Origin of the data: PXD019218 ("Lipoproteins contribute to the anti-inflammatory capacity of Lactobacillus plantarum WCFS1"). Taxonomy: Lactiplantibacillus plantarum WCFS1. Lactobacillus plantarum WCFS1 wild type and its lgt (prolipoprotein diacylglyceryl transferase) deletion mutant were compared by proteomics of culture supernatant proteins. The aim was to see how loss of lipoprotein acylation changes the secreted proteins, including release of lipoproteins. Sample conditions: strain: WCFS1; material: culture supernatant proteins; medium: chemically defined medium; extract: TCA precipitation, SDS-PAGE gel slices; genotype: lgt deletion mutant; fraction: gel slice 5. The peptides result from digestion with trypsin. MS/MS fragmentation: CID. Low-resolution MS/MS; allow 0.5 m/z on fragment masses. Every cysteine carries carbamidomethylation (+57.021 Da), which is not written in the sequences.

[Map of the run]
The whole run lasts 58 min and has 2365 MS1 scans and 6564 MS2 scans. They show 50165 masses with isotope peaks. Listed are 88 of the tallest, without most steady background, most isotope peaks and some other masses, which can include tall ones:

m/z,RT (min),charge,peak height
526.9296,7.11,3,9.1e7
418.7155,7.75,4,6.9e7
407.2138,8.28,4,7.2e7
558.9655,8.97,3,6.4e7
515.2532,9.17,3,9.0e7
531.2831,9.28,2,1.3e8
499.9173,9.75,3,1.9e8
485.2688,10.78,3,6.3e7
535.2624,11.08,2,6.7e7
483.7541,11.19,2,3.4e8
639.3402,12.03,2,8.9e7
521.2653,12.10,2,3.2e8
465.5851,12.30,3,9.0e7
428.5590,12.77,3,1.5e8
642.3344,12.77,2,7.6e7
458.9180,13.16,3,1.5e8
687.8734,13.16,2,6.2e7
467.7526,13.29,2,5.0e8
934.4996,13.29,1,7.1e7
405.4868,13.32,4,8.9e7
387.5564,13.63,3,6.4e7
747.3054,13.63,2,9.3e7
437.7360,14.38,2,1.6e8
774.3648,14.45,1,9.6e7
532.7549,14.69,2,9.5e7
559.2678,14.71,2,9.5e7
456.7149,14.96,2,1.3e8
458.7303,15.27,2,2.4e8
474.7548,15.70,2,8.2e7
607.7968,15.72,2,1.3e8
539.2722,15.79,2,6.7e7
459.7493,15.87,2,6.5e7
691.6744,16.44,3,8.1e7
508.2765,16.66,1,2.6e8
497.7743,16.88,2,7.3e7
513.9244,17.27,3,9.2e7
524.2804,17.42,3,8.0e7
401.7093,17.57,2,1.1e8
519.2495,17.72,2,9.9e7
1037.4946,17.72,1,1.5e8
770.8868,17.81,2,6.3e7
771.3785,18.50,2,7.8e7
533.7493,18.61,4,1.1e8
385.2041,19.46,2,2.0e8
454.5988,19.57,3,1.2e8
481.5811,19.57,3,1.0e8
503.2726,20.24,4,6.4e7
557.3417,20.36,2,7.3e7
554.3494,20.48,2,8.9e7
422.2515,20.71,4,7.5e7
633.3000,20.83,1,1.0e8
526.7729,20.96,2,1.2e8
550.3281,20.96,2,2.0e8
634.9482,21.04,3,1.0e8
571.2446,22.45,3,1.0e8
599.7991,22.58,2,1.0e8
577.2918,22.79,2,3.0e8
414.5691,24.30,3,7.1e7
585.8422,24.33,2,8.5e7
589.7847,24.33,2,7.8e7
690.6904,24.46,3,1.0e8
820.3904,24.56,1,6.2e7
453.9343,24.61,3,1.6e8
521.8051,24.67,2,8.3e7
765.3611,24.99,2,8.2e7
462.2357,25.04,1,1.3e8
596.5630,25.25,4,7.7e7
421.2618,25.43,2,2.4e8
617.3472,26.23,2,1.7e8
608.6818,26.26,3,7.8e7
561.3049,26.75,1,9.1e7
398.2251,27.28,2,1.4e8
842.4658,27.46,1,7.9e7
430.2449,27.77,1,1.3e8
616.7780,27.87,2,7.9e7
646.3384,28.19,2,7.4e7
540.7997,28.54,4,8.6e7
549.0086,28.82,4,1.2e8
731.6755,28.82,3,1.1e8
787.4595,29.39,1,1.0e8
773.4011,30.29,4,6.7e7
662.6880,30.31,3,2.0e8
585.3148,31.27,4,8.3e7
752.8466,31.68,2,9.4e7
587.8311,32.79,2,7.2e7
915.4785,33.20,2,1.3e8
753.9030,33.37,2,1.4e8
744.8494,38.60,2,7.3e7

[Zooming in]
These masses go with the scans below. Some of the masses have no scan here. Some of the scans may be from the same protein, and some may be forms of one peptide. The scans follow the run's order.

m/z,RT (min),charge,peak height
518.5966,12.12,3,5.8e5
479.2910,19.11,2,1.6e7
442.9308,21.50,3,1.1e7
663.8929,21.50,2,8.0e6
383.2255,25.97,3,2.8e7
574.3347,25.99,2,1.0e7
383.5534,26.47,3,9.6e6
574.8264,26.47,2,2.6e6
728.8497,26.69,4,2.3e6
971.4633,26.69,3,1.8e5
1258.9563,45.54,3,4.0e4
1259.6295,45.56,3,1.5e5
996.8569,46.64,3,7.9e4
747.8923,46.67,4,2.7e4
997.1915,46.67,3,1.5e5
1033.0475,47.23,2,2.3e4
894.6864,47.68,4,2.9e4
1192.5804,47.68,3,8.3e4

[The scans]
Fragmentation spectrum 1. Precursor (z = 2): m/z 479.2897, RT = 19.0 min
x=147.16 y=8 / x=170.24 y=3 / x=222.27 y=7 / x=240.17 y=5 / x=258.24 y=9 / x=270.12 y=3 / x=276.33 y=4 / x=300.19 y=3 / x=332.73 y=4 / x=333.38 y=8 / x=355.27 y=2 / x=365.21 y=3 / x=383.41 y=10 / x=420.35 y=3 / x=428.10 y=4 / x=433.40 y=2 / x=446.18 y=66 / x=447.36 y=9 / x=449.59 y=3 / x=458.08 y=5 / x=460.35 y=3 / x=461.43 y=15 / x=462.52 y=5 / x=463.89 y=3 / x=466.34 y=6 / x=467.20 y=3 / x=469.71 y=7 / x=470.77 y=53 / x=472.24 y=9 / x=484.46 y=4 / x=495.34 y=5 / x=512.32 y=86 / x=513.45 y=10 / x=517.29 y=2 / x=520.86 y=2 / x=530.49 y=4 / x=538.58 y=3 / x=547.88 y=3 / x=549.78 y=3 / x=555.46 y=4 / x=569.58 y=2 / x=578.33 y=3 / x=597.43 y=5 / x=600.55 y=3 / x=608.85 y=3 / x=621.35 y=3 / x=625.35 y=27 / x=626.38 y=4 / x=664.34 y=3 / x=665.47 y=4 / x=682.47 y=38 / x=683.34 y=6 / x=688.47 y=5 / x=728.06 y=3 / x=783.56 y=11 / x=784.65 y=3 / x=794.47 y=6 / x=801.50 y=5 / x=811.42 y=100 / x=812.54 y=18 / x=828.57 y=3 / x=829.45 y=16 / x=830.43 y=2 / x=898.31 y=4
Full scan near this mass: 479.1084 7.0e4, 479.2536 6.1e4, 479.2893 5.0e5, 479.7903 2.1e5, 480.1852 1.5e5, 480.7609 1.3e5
Matched peaks:
147.16	y_1 +K
276.33	y_2 +E
333.38	y_3 +G
446.18	y_4 +L
688.47	y_6 +LE
801.50	y_7 +I
270.12	b_2 +RI
383.41	b_3 +L
512.32	b_4 +E
625.35	b_5 +L
682.47	b_6 +G
811.42	b_7 +E
258.24	y_2-18
365.21	b_3-18
495.34	b_4-17
665.47	b_6-17
794.47	b_7-17
355.27	a_3
783.56	y_7-18 or a_7
447.36	y_4 M+1
513.45	b_4 M+1
626.38	b_5 M+1
683.34	b_6 M+1
812.54	b_7 M+1
Suggested sequence: RILELGEK
Conf.: secure
Other contenders: none close

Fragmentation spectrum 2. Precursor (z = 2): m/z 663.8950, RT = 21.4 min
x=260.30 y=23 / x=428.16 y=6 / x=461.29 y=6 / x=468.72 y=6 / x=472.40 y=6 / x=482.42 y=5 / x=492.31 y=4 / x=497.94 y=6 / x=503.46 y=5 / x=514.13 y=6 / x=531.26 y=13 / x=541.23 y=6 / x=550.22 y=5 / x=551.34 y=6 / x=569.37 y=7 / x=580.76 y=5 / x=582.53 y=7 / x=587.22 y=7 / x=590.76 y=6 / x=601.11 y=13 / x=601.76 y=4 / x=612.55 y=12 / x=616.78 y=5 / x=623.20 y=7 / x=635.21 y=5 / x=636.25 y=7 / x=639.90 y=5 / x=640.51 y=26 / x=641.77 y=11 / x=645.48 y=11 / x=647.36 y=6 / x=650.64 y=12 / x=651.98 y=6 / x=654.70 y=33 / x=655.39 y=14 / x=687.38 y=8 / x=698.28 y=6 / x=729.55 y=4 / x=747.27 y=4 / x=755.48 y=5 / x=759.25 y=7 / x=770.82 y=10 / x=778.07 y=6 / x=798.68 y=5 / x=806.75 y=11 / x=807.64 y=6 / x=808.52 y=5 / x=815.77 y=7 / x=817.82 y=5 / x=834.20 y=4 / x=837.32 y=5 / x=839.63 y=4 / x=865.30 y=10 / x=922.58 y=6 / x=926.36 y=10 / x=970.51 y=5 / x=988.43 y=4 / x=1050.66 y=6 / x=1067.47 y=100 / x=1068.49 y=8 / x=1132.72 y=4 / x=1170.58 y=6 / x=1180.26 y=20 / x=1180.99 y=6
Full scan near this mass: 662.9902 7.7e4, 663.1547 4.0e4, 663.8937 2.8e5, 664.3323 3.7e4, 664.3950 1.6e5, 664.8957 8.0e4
Matched peaks:
260.30	y_2 +LK
687.38	y_7
1170.58	y_12
482.42	b_4
569.37	b_5 +S
640.51	b_6 +A
865.30	b_9 +PAG
1067.47	b_11 +SD
551.34	b_5-18
1050.66	b_11-17
654.70	precursor-18^2
1068.49	b_11 M+1
Suggested sequence: RVLISAPAGSDLK
Conf.: secure
Other contenders: none close

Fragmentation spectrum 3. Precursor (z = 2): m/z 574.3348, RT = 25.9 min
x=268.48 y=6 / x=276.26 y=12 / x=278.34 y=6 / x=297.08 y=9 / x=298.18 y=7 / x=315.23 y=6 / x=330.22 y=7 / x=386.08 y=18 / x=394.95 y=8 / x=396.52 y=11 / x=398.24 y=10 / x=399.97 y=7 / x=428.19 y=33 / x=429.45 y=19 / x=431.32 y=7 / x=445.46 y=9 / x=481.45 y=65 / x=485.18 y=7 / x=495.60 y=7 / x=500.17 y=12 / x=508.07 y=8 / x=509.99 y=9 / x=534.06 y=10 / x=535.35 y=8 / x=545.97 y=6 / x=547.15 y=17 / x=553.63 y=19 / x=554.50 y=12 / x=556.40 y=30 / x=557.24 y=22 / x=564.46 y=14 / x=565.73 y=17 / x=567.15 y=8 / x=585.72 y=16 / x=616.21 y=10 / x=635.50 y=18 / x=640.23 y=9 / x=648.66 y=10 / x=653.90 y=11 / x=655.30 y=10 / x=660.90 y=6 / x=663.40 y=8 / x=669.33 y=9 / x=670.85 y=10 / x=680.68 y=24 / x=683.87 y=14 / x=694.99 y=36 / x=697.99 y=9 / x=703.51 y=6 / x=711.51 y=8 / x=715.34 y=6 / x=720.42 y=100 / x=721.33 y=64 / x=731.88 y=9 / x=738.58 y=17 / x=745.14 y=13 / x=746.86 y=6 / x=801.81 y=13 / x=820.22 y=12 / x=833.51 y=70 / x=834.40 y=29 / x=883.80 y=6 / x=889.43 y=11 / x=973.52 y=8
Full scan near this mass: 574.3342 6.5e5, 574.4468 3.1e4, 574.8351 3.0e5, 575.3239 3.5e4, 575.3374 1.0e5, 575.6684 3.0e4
Matched peaks:
663.40	y_6
720.42	y_7 +G
833.51	y_8 +I
481.45	y_9^2 +K
315.23	b_3 +SVK
428.19	b_4 +I
485.18	b_5 +G
973.52	b_10
703.51	y_7-17
297.08	b_3-18
834.40	y_8 M+1
Suggested sequence: SVKIGINGFGR
Conf.: secure
Other contenders: none close

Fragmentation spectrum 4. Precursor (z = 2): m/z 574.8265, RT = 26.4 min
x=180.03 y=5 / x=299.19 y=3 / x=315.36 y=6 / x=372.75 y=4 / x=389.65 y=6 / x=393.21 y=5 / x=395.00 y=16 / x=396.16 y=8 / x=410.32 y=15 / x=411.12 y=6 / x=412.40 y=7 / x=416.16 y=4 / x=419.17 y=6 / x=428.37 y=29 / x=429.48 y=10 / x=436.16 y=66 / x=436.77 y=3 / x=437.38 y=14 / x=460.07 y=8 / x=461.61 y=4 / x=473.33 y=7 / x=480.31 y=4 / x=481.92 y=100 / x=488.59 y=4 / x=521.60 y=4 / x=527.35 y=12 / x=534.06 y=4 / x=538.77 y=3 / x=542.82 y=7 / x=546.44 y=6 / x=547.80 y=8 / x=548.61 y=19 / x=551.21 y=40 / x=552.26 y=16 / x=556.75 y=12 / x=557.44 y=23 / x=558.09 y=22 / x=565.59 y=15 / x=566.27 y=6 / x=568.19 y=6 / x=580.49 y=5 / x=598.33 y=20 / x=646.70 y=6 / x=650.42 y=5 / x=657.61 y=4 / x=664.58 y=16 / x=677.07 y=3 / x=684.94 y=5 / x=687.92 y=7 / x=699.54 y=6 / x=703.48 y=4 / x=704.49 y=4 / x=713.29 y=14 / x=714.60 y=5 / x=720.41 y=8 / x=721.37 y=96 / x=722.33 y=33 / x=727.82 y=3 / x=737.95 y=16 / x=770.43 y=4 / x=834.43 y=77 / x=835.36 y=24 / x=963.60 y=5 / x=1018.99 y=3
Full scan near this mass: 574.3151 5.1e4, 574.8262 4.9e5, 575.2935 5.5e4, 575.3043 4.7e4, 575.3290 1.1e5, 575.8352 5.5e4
Matched peaks:
436.16	y_4
551.21	y_5 +N(deam)
721.37	y_7 +GI
834.43	y_8 +I
481.92	y_9^2 +K
428.37	b_4
598.33	b_6 +GI
713.29	b_7 +N(deam)
770.43	b_8 +G
419.17	y_4-17
410.32	b_4-18
565.59	precursor-18^2
411.12	b_4-18 M+1
429.48	b_4 M+1
552.26	y_5 M+1
722.33	y_7 M+1
835.36	y_8 M+1
Suggested sequence: SVKIGIN(deam)GFGR
Conf.: secure
Other contenders: none close

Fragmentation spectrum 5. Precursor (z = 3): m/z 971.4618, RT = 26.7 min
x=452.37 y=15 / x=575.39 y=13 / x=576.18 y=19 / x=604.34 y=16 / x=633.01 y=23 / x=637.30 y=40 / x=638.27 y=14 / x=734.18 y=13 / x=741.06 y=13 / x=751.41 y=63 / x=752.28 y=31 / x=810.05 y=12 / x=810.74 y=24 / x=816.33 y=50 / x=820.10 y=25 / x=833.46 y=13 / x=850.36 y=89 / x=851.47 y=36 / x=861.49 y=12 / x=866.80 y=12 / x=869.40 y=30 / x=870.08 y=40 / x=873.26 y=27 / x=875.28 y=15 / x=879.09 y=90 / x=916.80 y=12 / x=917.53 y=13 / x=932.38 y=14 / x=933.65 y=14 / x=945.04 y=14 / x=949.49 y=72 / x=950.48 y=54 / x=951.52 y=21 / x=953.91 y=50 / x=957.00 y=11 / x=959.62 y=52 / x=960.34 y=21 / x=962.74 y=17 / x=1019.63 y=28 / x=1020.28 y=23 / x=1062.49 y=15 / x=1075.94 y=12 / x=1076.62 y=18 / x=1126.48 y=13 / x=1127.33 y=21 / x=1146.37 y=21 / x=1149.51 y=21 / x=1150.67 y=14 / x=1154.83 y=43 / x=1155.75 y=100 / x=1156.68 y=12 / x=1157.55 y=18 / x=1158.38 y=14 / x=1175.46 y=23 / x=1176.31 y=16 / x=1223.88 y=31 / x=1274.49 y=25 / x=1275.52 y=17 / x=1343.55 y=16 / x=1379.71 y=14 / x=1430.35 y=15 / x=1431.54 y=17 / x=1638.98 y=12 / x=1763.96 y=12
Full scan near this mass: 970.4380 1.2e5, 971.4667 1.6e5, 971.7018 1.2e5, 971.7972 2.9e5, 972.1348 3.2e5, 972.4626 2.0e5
Matched peaks:
637.30	y_5
751.41	y_6 +N
850.36	y_7 +V
949.49	y_8 +V
1062.49	y_9 +I
1149.51	y_10 +S
575.39	y_10^2
633.01	y_11^2 +D
1379.71	y_12 +D
741.06	y_13^2 +T
820.10	y_15^2 +SA
869.40	y_16^2 +V
962.74	y_18^2 +AD
1019.63	y_19^2 +N
1075.94	y_20^2 +L
1126.48	y_21^2 +T
1154.83	y_22^2 +G
1223.88	y_23^2 +H
879.09	y_25^3 +ST
604.34	b_5
875.28	b_8 +GTL
1175.46	b_11 +NAD
1274.49	b_12 +V
833.46	y_7-17
932.38	y_8-17
1157.55	b_11-18
1343.55	b_13-18
916.80	b_18-18^2
576.18	a_5
638.27	y_5 M+1
752.28	y_6 M+1
851.47	y_7 M+1
950.48	y_8 M+1
1150.67	y_10 M+1
1176.31	b_11 M+1
1275.52	b_12 M+1
Suggested sequence: YDSTHGTLNADVSATDDSIVVNGKNYR
Conf.: secure
Other contenders: none close

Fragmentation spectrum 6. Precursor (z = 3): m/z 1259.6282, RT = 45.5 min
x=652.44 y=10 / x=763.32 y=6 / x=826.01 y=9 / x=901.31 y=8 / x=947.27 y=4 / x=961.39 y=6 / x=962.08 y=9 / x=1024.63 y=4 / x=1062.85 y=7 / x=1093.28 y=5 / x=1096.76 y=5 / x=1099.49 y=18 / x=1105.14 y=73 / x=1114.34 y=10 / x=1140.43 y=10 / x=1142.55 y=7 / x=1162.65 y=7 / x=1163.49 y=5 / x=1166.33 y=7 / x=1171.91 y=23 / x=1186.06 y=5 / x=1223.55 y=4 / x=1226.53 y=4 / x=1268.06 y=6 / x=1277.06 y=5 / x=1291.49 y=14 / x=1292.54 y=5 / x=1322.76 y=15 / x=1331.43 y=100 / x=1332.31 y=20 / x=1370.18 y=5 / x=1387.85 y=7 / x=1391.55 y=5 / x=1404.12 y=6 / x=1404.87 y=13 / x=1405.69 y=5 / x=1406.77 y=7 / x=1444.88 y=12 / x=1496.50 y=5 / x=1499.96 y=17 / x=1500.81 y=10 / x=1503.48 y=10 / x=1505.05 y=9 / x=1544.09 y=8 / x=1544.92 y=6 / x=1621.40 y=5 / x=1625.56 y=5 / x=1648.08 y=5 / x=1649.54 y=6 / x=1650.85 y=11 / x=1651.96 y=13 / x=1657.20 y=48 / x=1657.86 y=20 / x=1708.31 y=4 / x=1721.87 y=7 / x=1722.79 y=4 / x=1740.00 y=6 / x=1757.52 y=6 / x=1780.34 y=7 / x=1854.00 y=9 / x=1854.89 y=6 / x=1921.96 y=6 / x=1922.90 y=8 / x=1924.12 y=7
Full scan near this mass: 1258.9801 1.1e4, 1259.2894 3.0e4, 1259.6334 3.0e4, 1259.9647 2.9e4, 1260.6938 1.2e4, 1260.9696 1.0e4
Matched peaks:
901.31	y_8
1291.49	y_11 +ECT
1503.48	y_13 +VL
1650.85	y_14 +F
826.01	y_14^2
1921.96	y_17 +GVD
961.39	y_17^2
1140.43	y_20^2 +KN(deam)D
1331.43	y_23^2 +PWV
1444.88	y_25^2 +NI
1657.20	y_29^2
1105.14	y_29^3
1757.52	y_31^2 +AE
1171.91	y_31^3
1114.34	b_10
1496.50	b_13 +PWV
1322.76	y_23-18^2
1292.54	y_11 M+1
1651.96	y_14 M+1
1922.90	y_17 M+1
Suggested sequence: VYAEPQAQNIPWVKN(deam)DGVDFVLECTGFYTSKAK isolated at M+1
Conf.: uncertain
Other contenders: VYAEPQAQNIPWVKNDGVDFVLECTGFYTSKAK isolated at M+2 (outside chance)

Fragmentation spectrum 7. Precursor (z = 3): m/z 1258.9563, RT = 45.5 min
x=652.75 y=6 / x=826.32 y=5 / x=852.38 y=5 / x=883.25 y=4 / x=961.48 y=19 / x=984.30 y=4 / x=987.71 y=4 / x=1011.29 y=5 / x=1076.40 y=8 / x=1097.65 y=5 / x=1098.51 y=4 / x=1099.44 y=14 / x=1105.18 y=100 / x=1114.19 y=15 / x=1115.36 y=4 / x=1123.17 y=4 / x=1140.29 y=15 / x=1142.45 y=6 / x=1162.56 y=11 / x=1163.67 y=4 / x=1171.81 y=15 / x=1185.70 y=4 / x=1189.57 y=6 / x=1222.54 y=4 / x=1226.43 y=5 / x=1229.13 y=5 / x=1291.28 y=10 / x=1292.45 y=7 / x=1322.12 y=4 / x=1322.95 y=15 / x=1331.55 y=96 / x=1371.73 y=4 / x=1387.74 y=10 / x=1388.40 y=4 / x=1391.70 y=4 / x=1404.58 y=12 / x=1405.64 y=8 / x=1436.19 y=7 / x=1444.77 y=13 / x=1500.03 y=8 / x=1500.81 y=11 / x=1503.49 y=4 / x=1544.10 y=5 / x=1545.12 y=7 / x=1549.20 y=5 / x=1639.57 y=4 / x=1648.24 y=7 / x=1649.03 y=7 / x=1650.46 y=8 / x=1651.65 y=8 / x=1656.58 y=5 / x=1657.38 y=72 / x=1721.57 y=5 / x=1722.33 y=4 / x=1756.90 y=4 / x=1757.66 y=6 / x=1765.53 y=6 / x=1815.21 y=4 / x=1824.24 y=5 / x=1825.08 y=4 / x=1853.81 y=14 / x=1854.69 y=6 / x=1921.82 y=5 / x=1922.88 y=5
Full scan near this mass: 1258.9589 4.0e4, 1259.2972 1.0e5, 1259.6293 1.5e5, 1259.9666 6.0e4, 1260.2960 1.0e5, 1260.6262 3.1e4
Matched peaks:
1162.56	y_10
1291.28	y_11 +E
1404.58	y_12 +L
1503.49	y_13 +V
1765.53	y_15 +DF
1921.82	y_17 +GV
961.48	y_17^2
1140.29	y_20^2 +KND
1189.57	y_21^2 +V
1331.55	y_23^2 +PW
1387.74	y_24^2 +I
1444.77	y_25^2 +N
1544.10	y_27^2 +AQ
1656.58	y_29^2 +PQ
1105.18	y_29^3
1756.90	y_31^2 +AE
1171.81	y_31^3
1114.19	b_10
1853.81	b_16
1115.36	b_10 M+1
1163.67	y_10 M+1
1292.45	y_11 M+1
1405.64	y_12 M+1
1854.69	b_16 M+1
1922.88	y_17 M+1
Suggested sequence: VYAEPQAQNIPWVKNDGVDFVLECTGFYTSKAK
Conf.: secure
Other contenders: none close

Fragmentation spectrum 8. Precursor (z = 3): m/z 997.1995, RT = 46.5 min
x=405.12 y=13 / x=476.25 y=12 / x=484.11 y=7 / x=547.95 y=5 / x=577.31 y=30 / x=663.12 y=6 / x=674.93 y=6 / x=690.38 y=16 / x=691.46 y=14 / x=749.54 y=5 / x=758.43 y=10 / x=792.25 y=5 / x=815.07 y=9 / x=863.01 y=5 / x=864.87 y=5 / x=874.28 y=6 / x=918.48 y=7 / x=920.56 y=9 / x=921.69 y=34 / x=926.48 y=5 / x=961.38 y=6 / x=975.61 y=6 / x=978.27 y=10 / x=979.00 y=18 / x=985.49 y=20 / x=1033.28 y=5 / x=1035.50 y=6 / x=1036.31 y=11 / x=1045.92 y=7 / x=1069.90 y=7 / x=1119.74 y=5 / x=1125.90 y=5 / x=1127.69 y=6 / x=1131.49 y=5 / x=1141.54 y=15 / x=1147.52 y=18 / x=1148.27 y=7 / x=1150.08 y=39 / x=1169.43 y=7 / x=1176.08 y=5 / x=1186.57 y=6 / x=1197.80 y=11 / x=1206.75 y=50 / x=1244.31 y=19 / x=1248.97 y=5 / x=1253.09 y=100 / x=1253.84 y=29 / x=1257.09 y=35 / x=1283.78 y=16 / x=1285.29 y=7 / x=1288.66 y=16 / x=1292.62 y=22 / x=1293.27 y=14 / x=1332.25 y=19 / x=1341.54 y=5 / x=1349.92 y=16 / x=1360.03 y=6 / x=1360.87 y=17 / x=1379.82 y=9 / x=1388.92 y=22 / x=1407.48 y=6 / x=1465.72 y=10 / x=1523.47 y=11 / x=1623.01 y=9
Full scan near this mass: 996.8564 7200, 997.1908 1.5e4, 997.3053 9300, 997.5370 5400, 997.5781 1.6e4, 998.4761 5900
Matched peaks:
405.12	y_3 +DDR
476.25	y_4 +A
577.31	y_5 +T
690.38	y_6 +L
918.48	y_8 +DI
1147.52	y_10 +ND
1360.87	y_12 +NV
1623.01	y_14 +VY
1169.43	y_21^2
1253.09	y_23^2 +PA
1288.66	y_24^2 +A
1332.25	y_25^2 +S
1388.92	y_26^2 +I
926.48	y_26^3
1253.84	b_13
1465.72	b_15 +IV
815.07	b_16^2 +Y
921.69	b_18^2 +NV
979.00	b_19^2 +N
1036.31	b_20^2 +D
1150.08	b_22^2 +DI
1206.75	b_23^2 +L
1257.09	b_24^2 +T
1292.62	b_25^2 +A
1244.31	y_23-18^2
1379.82	y_26-18^2
674.93	b_14-18^2
863.01	b_17-18^2
1197.80	b_23-18^2
1283.78	b_25-18^2
1141.54	b_22-18^2 or b_22-17^2
Suggested sequence: VLISAPAGSDLKTIVYNVNDDILTADDR isolated at M+1
Conf.: secure
Other contenders: none close

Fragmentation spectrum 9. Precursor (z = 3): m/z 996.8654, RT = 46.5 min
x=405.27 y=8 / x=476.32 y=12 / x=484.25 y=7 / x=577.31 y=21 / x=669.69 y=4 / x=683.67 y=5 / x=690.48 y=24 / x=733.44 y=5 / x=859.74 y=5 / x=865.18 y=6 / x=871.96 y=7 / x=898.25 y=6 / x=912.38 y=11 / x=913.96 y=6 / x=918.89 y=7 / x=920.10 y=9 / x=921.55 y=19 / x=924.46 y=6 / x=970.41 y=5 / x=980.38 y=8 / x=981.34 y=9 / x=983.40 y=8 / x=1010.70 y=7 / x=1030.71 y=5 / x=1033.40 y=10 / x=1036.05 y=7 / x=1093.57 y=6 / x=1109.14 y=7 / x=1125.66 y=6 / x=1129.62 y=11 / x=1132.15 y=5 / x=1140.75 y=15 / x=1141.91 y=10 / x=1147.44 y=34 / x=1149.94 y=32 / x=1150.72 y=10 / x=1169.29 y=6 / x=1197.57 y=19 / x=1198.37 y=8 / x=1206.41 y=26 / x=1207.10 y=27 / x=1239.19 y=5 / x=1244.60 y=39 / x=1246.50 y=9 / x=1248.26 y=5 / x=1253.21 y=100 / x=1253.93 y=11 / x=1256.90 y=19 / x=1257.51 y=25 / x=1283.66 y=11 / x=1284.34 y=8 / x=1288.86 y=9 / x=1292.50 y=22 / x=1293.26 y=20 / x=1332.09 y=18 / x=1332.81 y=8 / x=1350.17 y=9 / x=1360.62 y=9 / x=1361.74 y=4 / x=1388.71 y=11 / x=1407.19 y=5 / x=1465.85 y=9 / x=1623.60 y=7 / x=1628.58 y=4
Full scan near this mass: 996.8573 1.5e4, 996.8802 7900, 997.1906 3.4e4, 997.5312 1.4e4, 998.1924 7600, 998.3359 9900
Matched peaks:
405.27	y_3 +DDR
476.32	y_4 +A
577.31	y_5 +T
690.48	y_6 +L
1033.40	y_9 +DDI
1147.44	y_10 +N
1246.50	y_11 +V
1360.62	y_12 +N
918.89	y_16^2
983.40	y_17^2 +K
1140.75	y_20^2 +SDL
1169.29	y_21^2 +G
1253.21	y_23^2 +PA
1288.86	y_24^2 +A
1332.09	y_25^2 +S
1388.71	y_26^2 +I
484.25	b_5
1465.85	b_15
733.44	b_15^2
871.96	b_17^2 +YN
921.55	b_18^2 +V
1036.05	b_20^2 +ND
1093.57	b_21^2 +D
1149.94	b_22^2 +I
1207.10	b_23^2 +L
1257.51	b_24^2 +T
1350.17	b_26^2 +AD
1129.62	y_10-18
1030.71	y_18-18^2
1248.26	b_24-18^2
1283.66	b_25-18^2
1244.60	y_23-18^2 or y_23-17^2
1361.74	y_12 M+1
Suggested sequence: VLISAPAGSDLKTIVYNVNDDILTADDR
Conf.: secure
Other contenders: none close

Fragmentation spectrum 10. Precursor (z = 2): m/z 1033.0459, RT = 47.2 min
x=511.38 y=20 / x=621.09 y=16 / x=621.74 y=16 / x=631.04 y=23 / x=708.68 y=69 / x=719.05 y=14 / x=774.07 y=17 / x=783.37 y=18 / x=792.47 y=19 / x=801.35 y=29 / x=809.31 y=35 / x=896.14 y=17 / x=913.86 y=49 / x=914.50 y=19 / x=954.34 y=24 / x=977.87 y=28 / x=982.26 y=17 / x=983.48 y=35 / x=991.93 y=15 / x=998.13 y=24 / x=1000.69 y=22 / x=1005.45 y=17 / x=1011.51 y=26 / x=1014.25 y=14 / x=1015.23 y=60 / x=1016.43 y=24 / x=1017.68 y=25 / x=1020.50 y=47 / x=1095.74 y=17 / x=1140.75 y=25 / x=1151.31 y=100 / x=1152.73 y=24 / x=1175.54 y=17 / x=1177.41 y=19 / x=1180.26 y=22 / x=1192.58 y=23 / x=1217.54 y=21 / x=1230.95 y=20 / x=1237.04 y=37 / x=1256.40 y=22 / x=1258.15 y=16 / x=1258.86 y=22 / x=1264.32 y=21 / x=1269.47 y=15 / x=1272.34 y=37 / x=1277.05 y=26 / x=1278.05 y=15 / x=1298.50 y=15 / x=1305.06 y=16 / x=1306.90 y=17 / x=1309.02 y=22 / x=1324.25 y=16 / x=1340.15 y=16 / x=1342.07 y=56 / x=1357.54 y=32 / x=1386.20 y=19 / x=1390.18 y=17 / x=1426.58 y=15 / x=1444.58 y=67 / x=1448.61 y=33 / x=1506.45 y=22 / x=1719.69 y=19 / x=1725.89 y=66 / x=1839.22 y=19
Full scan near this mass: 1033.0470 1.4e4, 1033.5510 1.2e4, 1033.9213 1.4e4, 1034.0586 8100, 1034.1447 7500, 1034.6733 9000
Matched peaks:
621.09	y_6
809.31	y_8 +TS
1151.31	y_11 +NDL
1264.32	y_12 +I
631.04	b_6
801.35	b_8 +VA
914.50	b_9 +I
1256.40	b_12 +NDL
1357.54	b_13 +T
1444.58	b_14 +S
1725.89	b_17 +PAL
783.37	b_8-18
1011.51	b_10-17
1426.58	b_14-18
Suggested sequence: SSDIEVVAINDLTSPALLAH
Conf.: probable
Other contenders: none close

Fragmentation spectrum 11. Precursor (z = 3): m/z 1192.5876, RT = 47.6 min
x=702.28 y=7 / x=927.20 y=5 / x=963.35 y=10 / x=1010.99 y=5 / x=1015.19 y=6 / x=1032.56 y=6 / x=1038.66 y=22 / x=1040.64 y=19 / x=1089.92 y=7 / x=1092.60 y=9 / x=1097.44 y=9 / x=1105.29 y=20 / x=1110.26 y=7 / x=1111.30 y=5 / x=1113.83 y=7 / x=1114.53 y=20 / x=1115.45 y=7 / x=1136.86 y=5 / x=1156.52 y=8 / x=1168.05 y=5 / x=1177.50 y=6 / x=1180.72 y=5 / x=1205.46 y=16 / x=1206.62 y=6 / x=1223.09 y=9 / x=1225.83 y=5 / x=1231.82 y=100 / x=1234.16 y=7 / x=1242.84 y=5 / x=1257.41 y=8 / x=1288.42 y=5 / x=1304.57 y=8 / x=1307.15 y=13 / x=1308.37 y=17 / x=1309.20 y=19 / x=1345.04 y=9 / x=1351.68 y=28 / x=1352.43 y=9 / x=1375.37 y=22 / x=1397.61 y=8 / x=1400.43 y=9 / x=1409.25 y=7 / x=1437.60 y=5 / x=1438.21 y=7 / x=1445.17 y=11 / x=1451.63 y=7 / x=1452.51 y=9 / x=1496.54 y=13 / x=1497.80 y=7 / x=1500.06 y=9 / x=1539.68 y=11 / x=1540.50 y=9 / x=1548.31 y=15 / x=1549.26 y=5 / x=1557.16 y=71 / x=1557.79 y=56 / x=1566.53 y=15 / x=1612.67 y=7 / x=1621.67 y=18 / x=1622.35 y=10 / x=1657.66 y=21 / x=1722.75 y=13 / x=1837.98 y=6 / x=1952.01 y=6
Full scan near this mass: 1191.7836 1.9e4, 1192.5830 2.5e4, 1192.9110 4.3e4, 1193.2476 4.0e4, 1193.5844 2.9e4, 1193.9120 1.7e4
Relative to scan 7, this peptide measures about 199.11 Da lighter. The peaks in common include scan 7's b_10. Shifted by that mass: scan 7's y_10 to 963.35 (y_8 here), y_12 to 1205.46 (y_10 here), y_13 to 1304.57 (y_11 here), y_15 to 1566.53 (y_13 here), y_17 to 1722.75 (y_15 here).
Matched peaks:
702.28	y_6
963.35	y_8 +CT
1205.46	y_10 +LE
1304.57	y_11 +V
1451.63	y_12 +F
1566.53	y_13 +D
1722.75	y_15 +GV
1040.64	y_18^2 +KND
1089.92	y_19^2 +V
1231.82	y_21^2 +PW
1345.04	y_23^2 +NI
1409.25	y_24^2 +Q
1445.17	y_25^2 +A
1557.16	y_27^2 +PQ
1038.66	y_27^3
1657.66	y_29^2 +AE
1105.29	y_29^3
1114.53	b_10
1397.61	b_12 +PW
1496.54	b_13 +V
1242.84	b_22^2
1307.15	b_23^2 +E
1437.60	b_25^2 +CT
1539.68	b_27^2 +GF
1548.31	y_27-18^2
1097.44	b_10-17
1621.67	y_28^2 or b_28^2
1115.45	b_10 M+1
1206.62	y_10 M+1
Suggested sequence: VYAEPQAQNIPWVKNDGVDFVLECTGFYTSK
Conf.: secure
Other contenders: none close

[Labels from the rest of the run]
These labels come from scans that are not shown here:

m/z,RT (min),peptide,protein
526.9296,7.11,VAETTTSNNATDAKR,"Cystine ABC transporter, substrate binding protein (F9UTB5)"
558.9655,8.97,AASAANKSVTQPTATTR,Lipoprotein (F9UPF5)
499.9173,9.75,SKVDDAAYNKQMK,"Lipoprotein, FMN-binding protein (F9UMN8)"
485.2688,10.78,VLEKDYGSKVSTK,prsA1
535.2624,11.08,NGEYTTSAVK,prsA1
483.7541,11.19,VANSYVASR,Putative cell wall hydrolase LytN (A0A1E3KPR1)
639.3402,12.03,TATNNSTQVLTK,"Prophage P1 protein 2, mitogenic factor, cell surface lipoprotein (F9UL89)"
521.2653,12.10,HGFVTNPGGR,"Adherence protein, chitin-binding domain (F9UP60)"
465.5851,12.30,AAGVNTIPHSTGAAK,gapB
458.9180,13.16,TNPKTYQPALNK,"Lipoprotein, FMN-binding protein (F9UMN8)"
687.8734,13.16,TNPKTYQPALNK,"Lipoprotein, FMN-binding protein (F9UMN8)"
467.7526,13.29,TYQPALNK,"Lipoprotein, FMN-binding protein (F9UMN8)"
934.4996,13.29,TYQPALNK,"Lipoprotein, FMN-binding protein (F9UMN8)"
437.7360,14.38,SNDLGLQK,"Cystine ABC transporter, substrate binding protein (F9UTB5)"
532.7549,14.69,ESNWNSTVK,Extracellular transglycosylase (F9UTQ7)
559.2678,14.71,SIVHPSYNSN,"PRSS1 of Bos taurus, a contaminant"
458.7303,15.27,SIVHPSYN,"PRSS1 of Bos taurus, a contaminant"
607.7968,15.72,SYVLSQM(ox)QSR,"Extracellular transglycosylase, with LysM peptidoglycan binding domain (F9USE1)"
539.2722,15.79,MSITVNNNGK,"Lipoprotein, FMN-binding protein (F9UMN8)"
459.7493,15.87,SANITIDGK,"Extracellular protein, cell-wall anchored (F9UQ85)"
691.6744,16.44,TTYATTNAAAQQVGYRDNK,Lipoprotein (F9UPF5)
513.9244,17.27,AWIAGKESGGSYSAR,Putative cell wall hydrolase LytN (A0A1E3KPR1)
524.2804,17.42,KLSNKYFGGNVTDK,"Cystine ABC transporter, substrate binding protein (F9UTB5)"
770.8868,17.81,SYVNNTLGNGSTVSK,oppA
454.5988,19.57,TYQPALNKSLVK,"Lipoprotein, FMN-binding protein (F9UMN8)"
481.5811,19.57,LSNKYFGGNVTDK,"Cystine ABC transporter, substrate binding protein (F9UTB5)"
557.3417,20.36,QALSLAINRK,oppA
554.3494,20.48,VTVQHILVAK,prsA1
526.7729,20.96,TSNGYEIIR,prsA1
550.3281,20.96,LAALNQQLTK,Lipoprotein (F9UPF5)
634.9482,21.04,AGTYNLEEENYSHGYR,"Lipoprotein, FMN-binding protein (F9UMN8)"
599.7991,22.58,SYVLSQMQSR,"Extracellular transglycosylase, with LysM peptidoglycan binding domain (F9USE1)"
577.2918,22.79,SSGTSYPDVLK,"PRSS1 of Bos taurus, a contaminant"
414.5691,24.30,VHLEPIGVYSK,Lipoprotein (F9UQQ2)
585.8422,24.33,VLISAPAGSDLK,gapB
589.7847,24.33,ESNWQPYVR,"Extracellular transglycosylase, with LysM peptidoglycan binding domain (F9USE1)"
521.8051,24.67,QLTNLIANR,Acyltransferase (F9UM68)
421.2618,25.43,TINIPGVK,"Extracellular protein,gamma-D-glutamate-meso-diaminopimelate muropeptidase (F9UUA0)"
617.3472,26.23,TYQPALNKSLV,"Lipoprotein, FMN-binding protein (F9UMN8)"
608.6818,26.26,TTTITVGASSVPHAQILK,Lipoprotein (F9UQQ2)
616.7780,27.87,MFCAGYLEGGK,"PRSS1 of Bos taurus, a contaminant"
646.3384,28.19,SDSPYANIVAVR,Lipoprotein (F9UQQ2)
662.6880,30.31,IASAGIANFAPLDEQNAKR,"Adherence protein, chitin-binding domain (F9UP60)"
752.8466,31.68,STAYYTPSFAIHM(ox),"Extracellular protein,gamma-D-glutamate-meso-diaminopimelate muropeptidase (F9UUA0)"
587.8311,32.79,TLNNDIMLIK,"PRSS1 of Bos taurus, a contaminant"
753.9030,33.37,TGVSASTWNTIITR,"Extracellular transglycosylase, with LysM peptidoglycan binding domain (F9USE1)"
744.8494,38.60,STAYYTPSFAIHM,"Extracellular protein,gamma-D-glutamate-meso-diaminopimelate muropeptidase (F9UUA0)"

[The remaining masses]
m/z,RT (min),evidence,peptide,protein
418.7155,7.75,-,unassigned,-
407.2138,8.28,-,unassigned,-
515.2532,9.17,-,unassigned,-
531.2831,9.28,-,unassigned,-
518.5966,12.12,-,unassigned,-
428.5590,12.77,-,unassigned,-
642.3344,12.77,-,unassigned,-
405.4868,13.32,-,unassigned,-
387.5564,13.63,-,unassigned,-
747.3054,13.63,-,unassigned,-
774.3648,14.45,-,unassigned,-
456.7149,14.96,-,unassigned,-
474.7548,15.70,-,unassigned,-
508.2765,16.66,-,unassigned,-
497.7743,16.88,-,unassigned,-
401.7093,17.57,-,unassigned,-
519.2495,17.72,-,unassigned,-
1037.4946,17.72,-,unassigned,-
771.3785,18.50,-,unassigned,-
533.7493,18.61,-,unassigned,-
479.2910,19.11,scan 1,RILELGEK,gapB
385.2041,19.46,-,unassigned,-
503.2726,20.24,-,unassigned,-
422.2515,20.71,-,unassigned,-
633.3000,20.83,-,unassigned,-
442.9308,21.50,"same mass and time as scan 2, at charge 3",RVLISAPAGSDLK,gapB
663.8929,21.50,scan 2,RVLISAPAGSDLK,gapB
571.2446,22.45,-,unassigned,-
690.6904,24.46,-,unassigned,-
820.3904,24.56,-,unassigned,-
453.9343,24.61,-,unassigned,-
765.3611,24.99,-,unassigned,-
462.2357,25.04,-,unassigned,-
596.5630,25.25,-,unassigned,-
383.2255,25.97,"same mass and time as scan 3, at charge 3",SVKIGINGFGR,gapB
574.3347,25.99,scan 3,SVKIGINGFGR,gapB
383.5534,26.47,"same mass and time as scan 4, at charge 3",SVKIGIN(deam)GFGR,gapB
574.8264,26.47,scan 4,SVKIGIN(deam)GFGR,gapB
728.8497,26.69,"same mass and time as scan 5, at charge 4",YDSTHGTLNADVSATDDSIVVNGKNYR,gapB
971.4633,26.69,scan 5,YDSTHGTLNADVSATDDSIVVNGKNYR,gapB
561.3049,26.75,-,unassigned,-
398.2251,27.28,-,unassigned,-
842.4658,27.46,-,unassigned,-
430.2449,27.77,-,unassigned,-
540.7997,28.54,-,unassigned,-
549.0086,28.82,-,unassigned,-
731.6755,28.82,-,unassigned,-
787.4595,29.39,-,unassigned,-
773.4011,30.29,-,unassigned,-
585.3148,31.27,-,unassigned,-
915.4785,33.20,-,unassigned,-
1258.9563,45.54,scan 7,VYAEPQAQNIPWVKNDGVDFVLECTGFYTSKAK,gapB
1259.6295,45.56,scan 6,VYAEPQAQNIPWVKN(deam)DGVDFVLECTGFYTSKAK isolated at M+1 (uncertain),"gapB, if the peptide is right"
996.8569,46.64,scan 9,VLISAPAGSDLKTIVYNVNDDILTADDR,gapB
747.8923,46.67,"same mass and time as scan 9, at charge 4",VLISAPAGSDLKTIVYNVNDDILTADDR,gapB
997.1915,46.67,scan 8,VLISAPAGSDLKTIVYNVNDDILTADDR isolated at M+1,gapB
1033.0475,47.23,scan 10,SSDIEVVAINDLTSPALLAH,gapB
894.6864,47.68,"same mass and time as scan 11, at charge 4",VYAEPQAQNIPWVKNDGVDFVLECTGFYTSK,gapB
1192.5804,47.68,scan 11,VYAEPQAQNIPWVKNDGVDFVLECTGFYTSK,gapB

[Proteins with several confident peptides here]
- Scans 1, 2, 3, 4, 5, 7, 8, 9, 10 and 11: 8 peptides of Glyceraldehyde-3-phosphate dehydrogenase (gapB, F9UM10). These scans cover residues 2-12, 20-47, 51-110 and 121-149 of its 340 residues. Scan 6 may belong here too.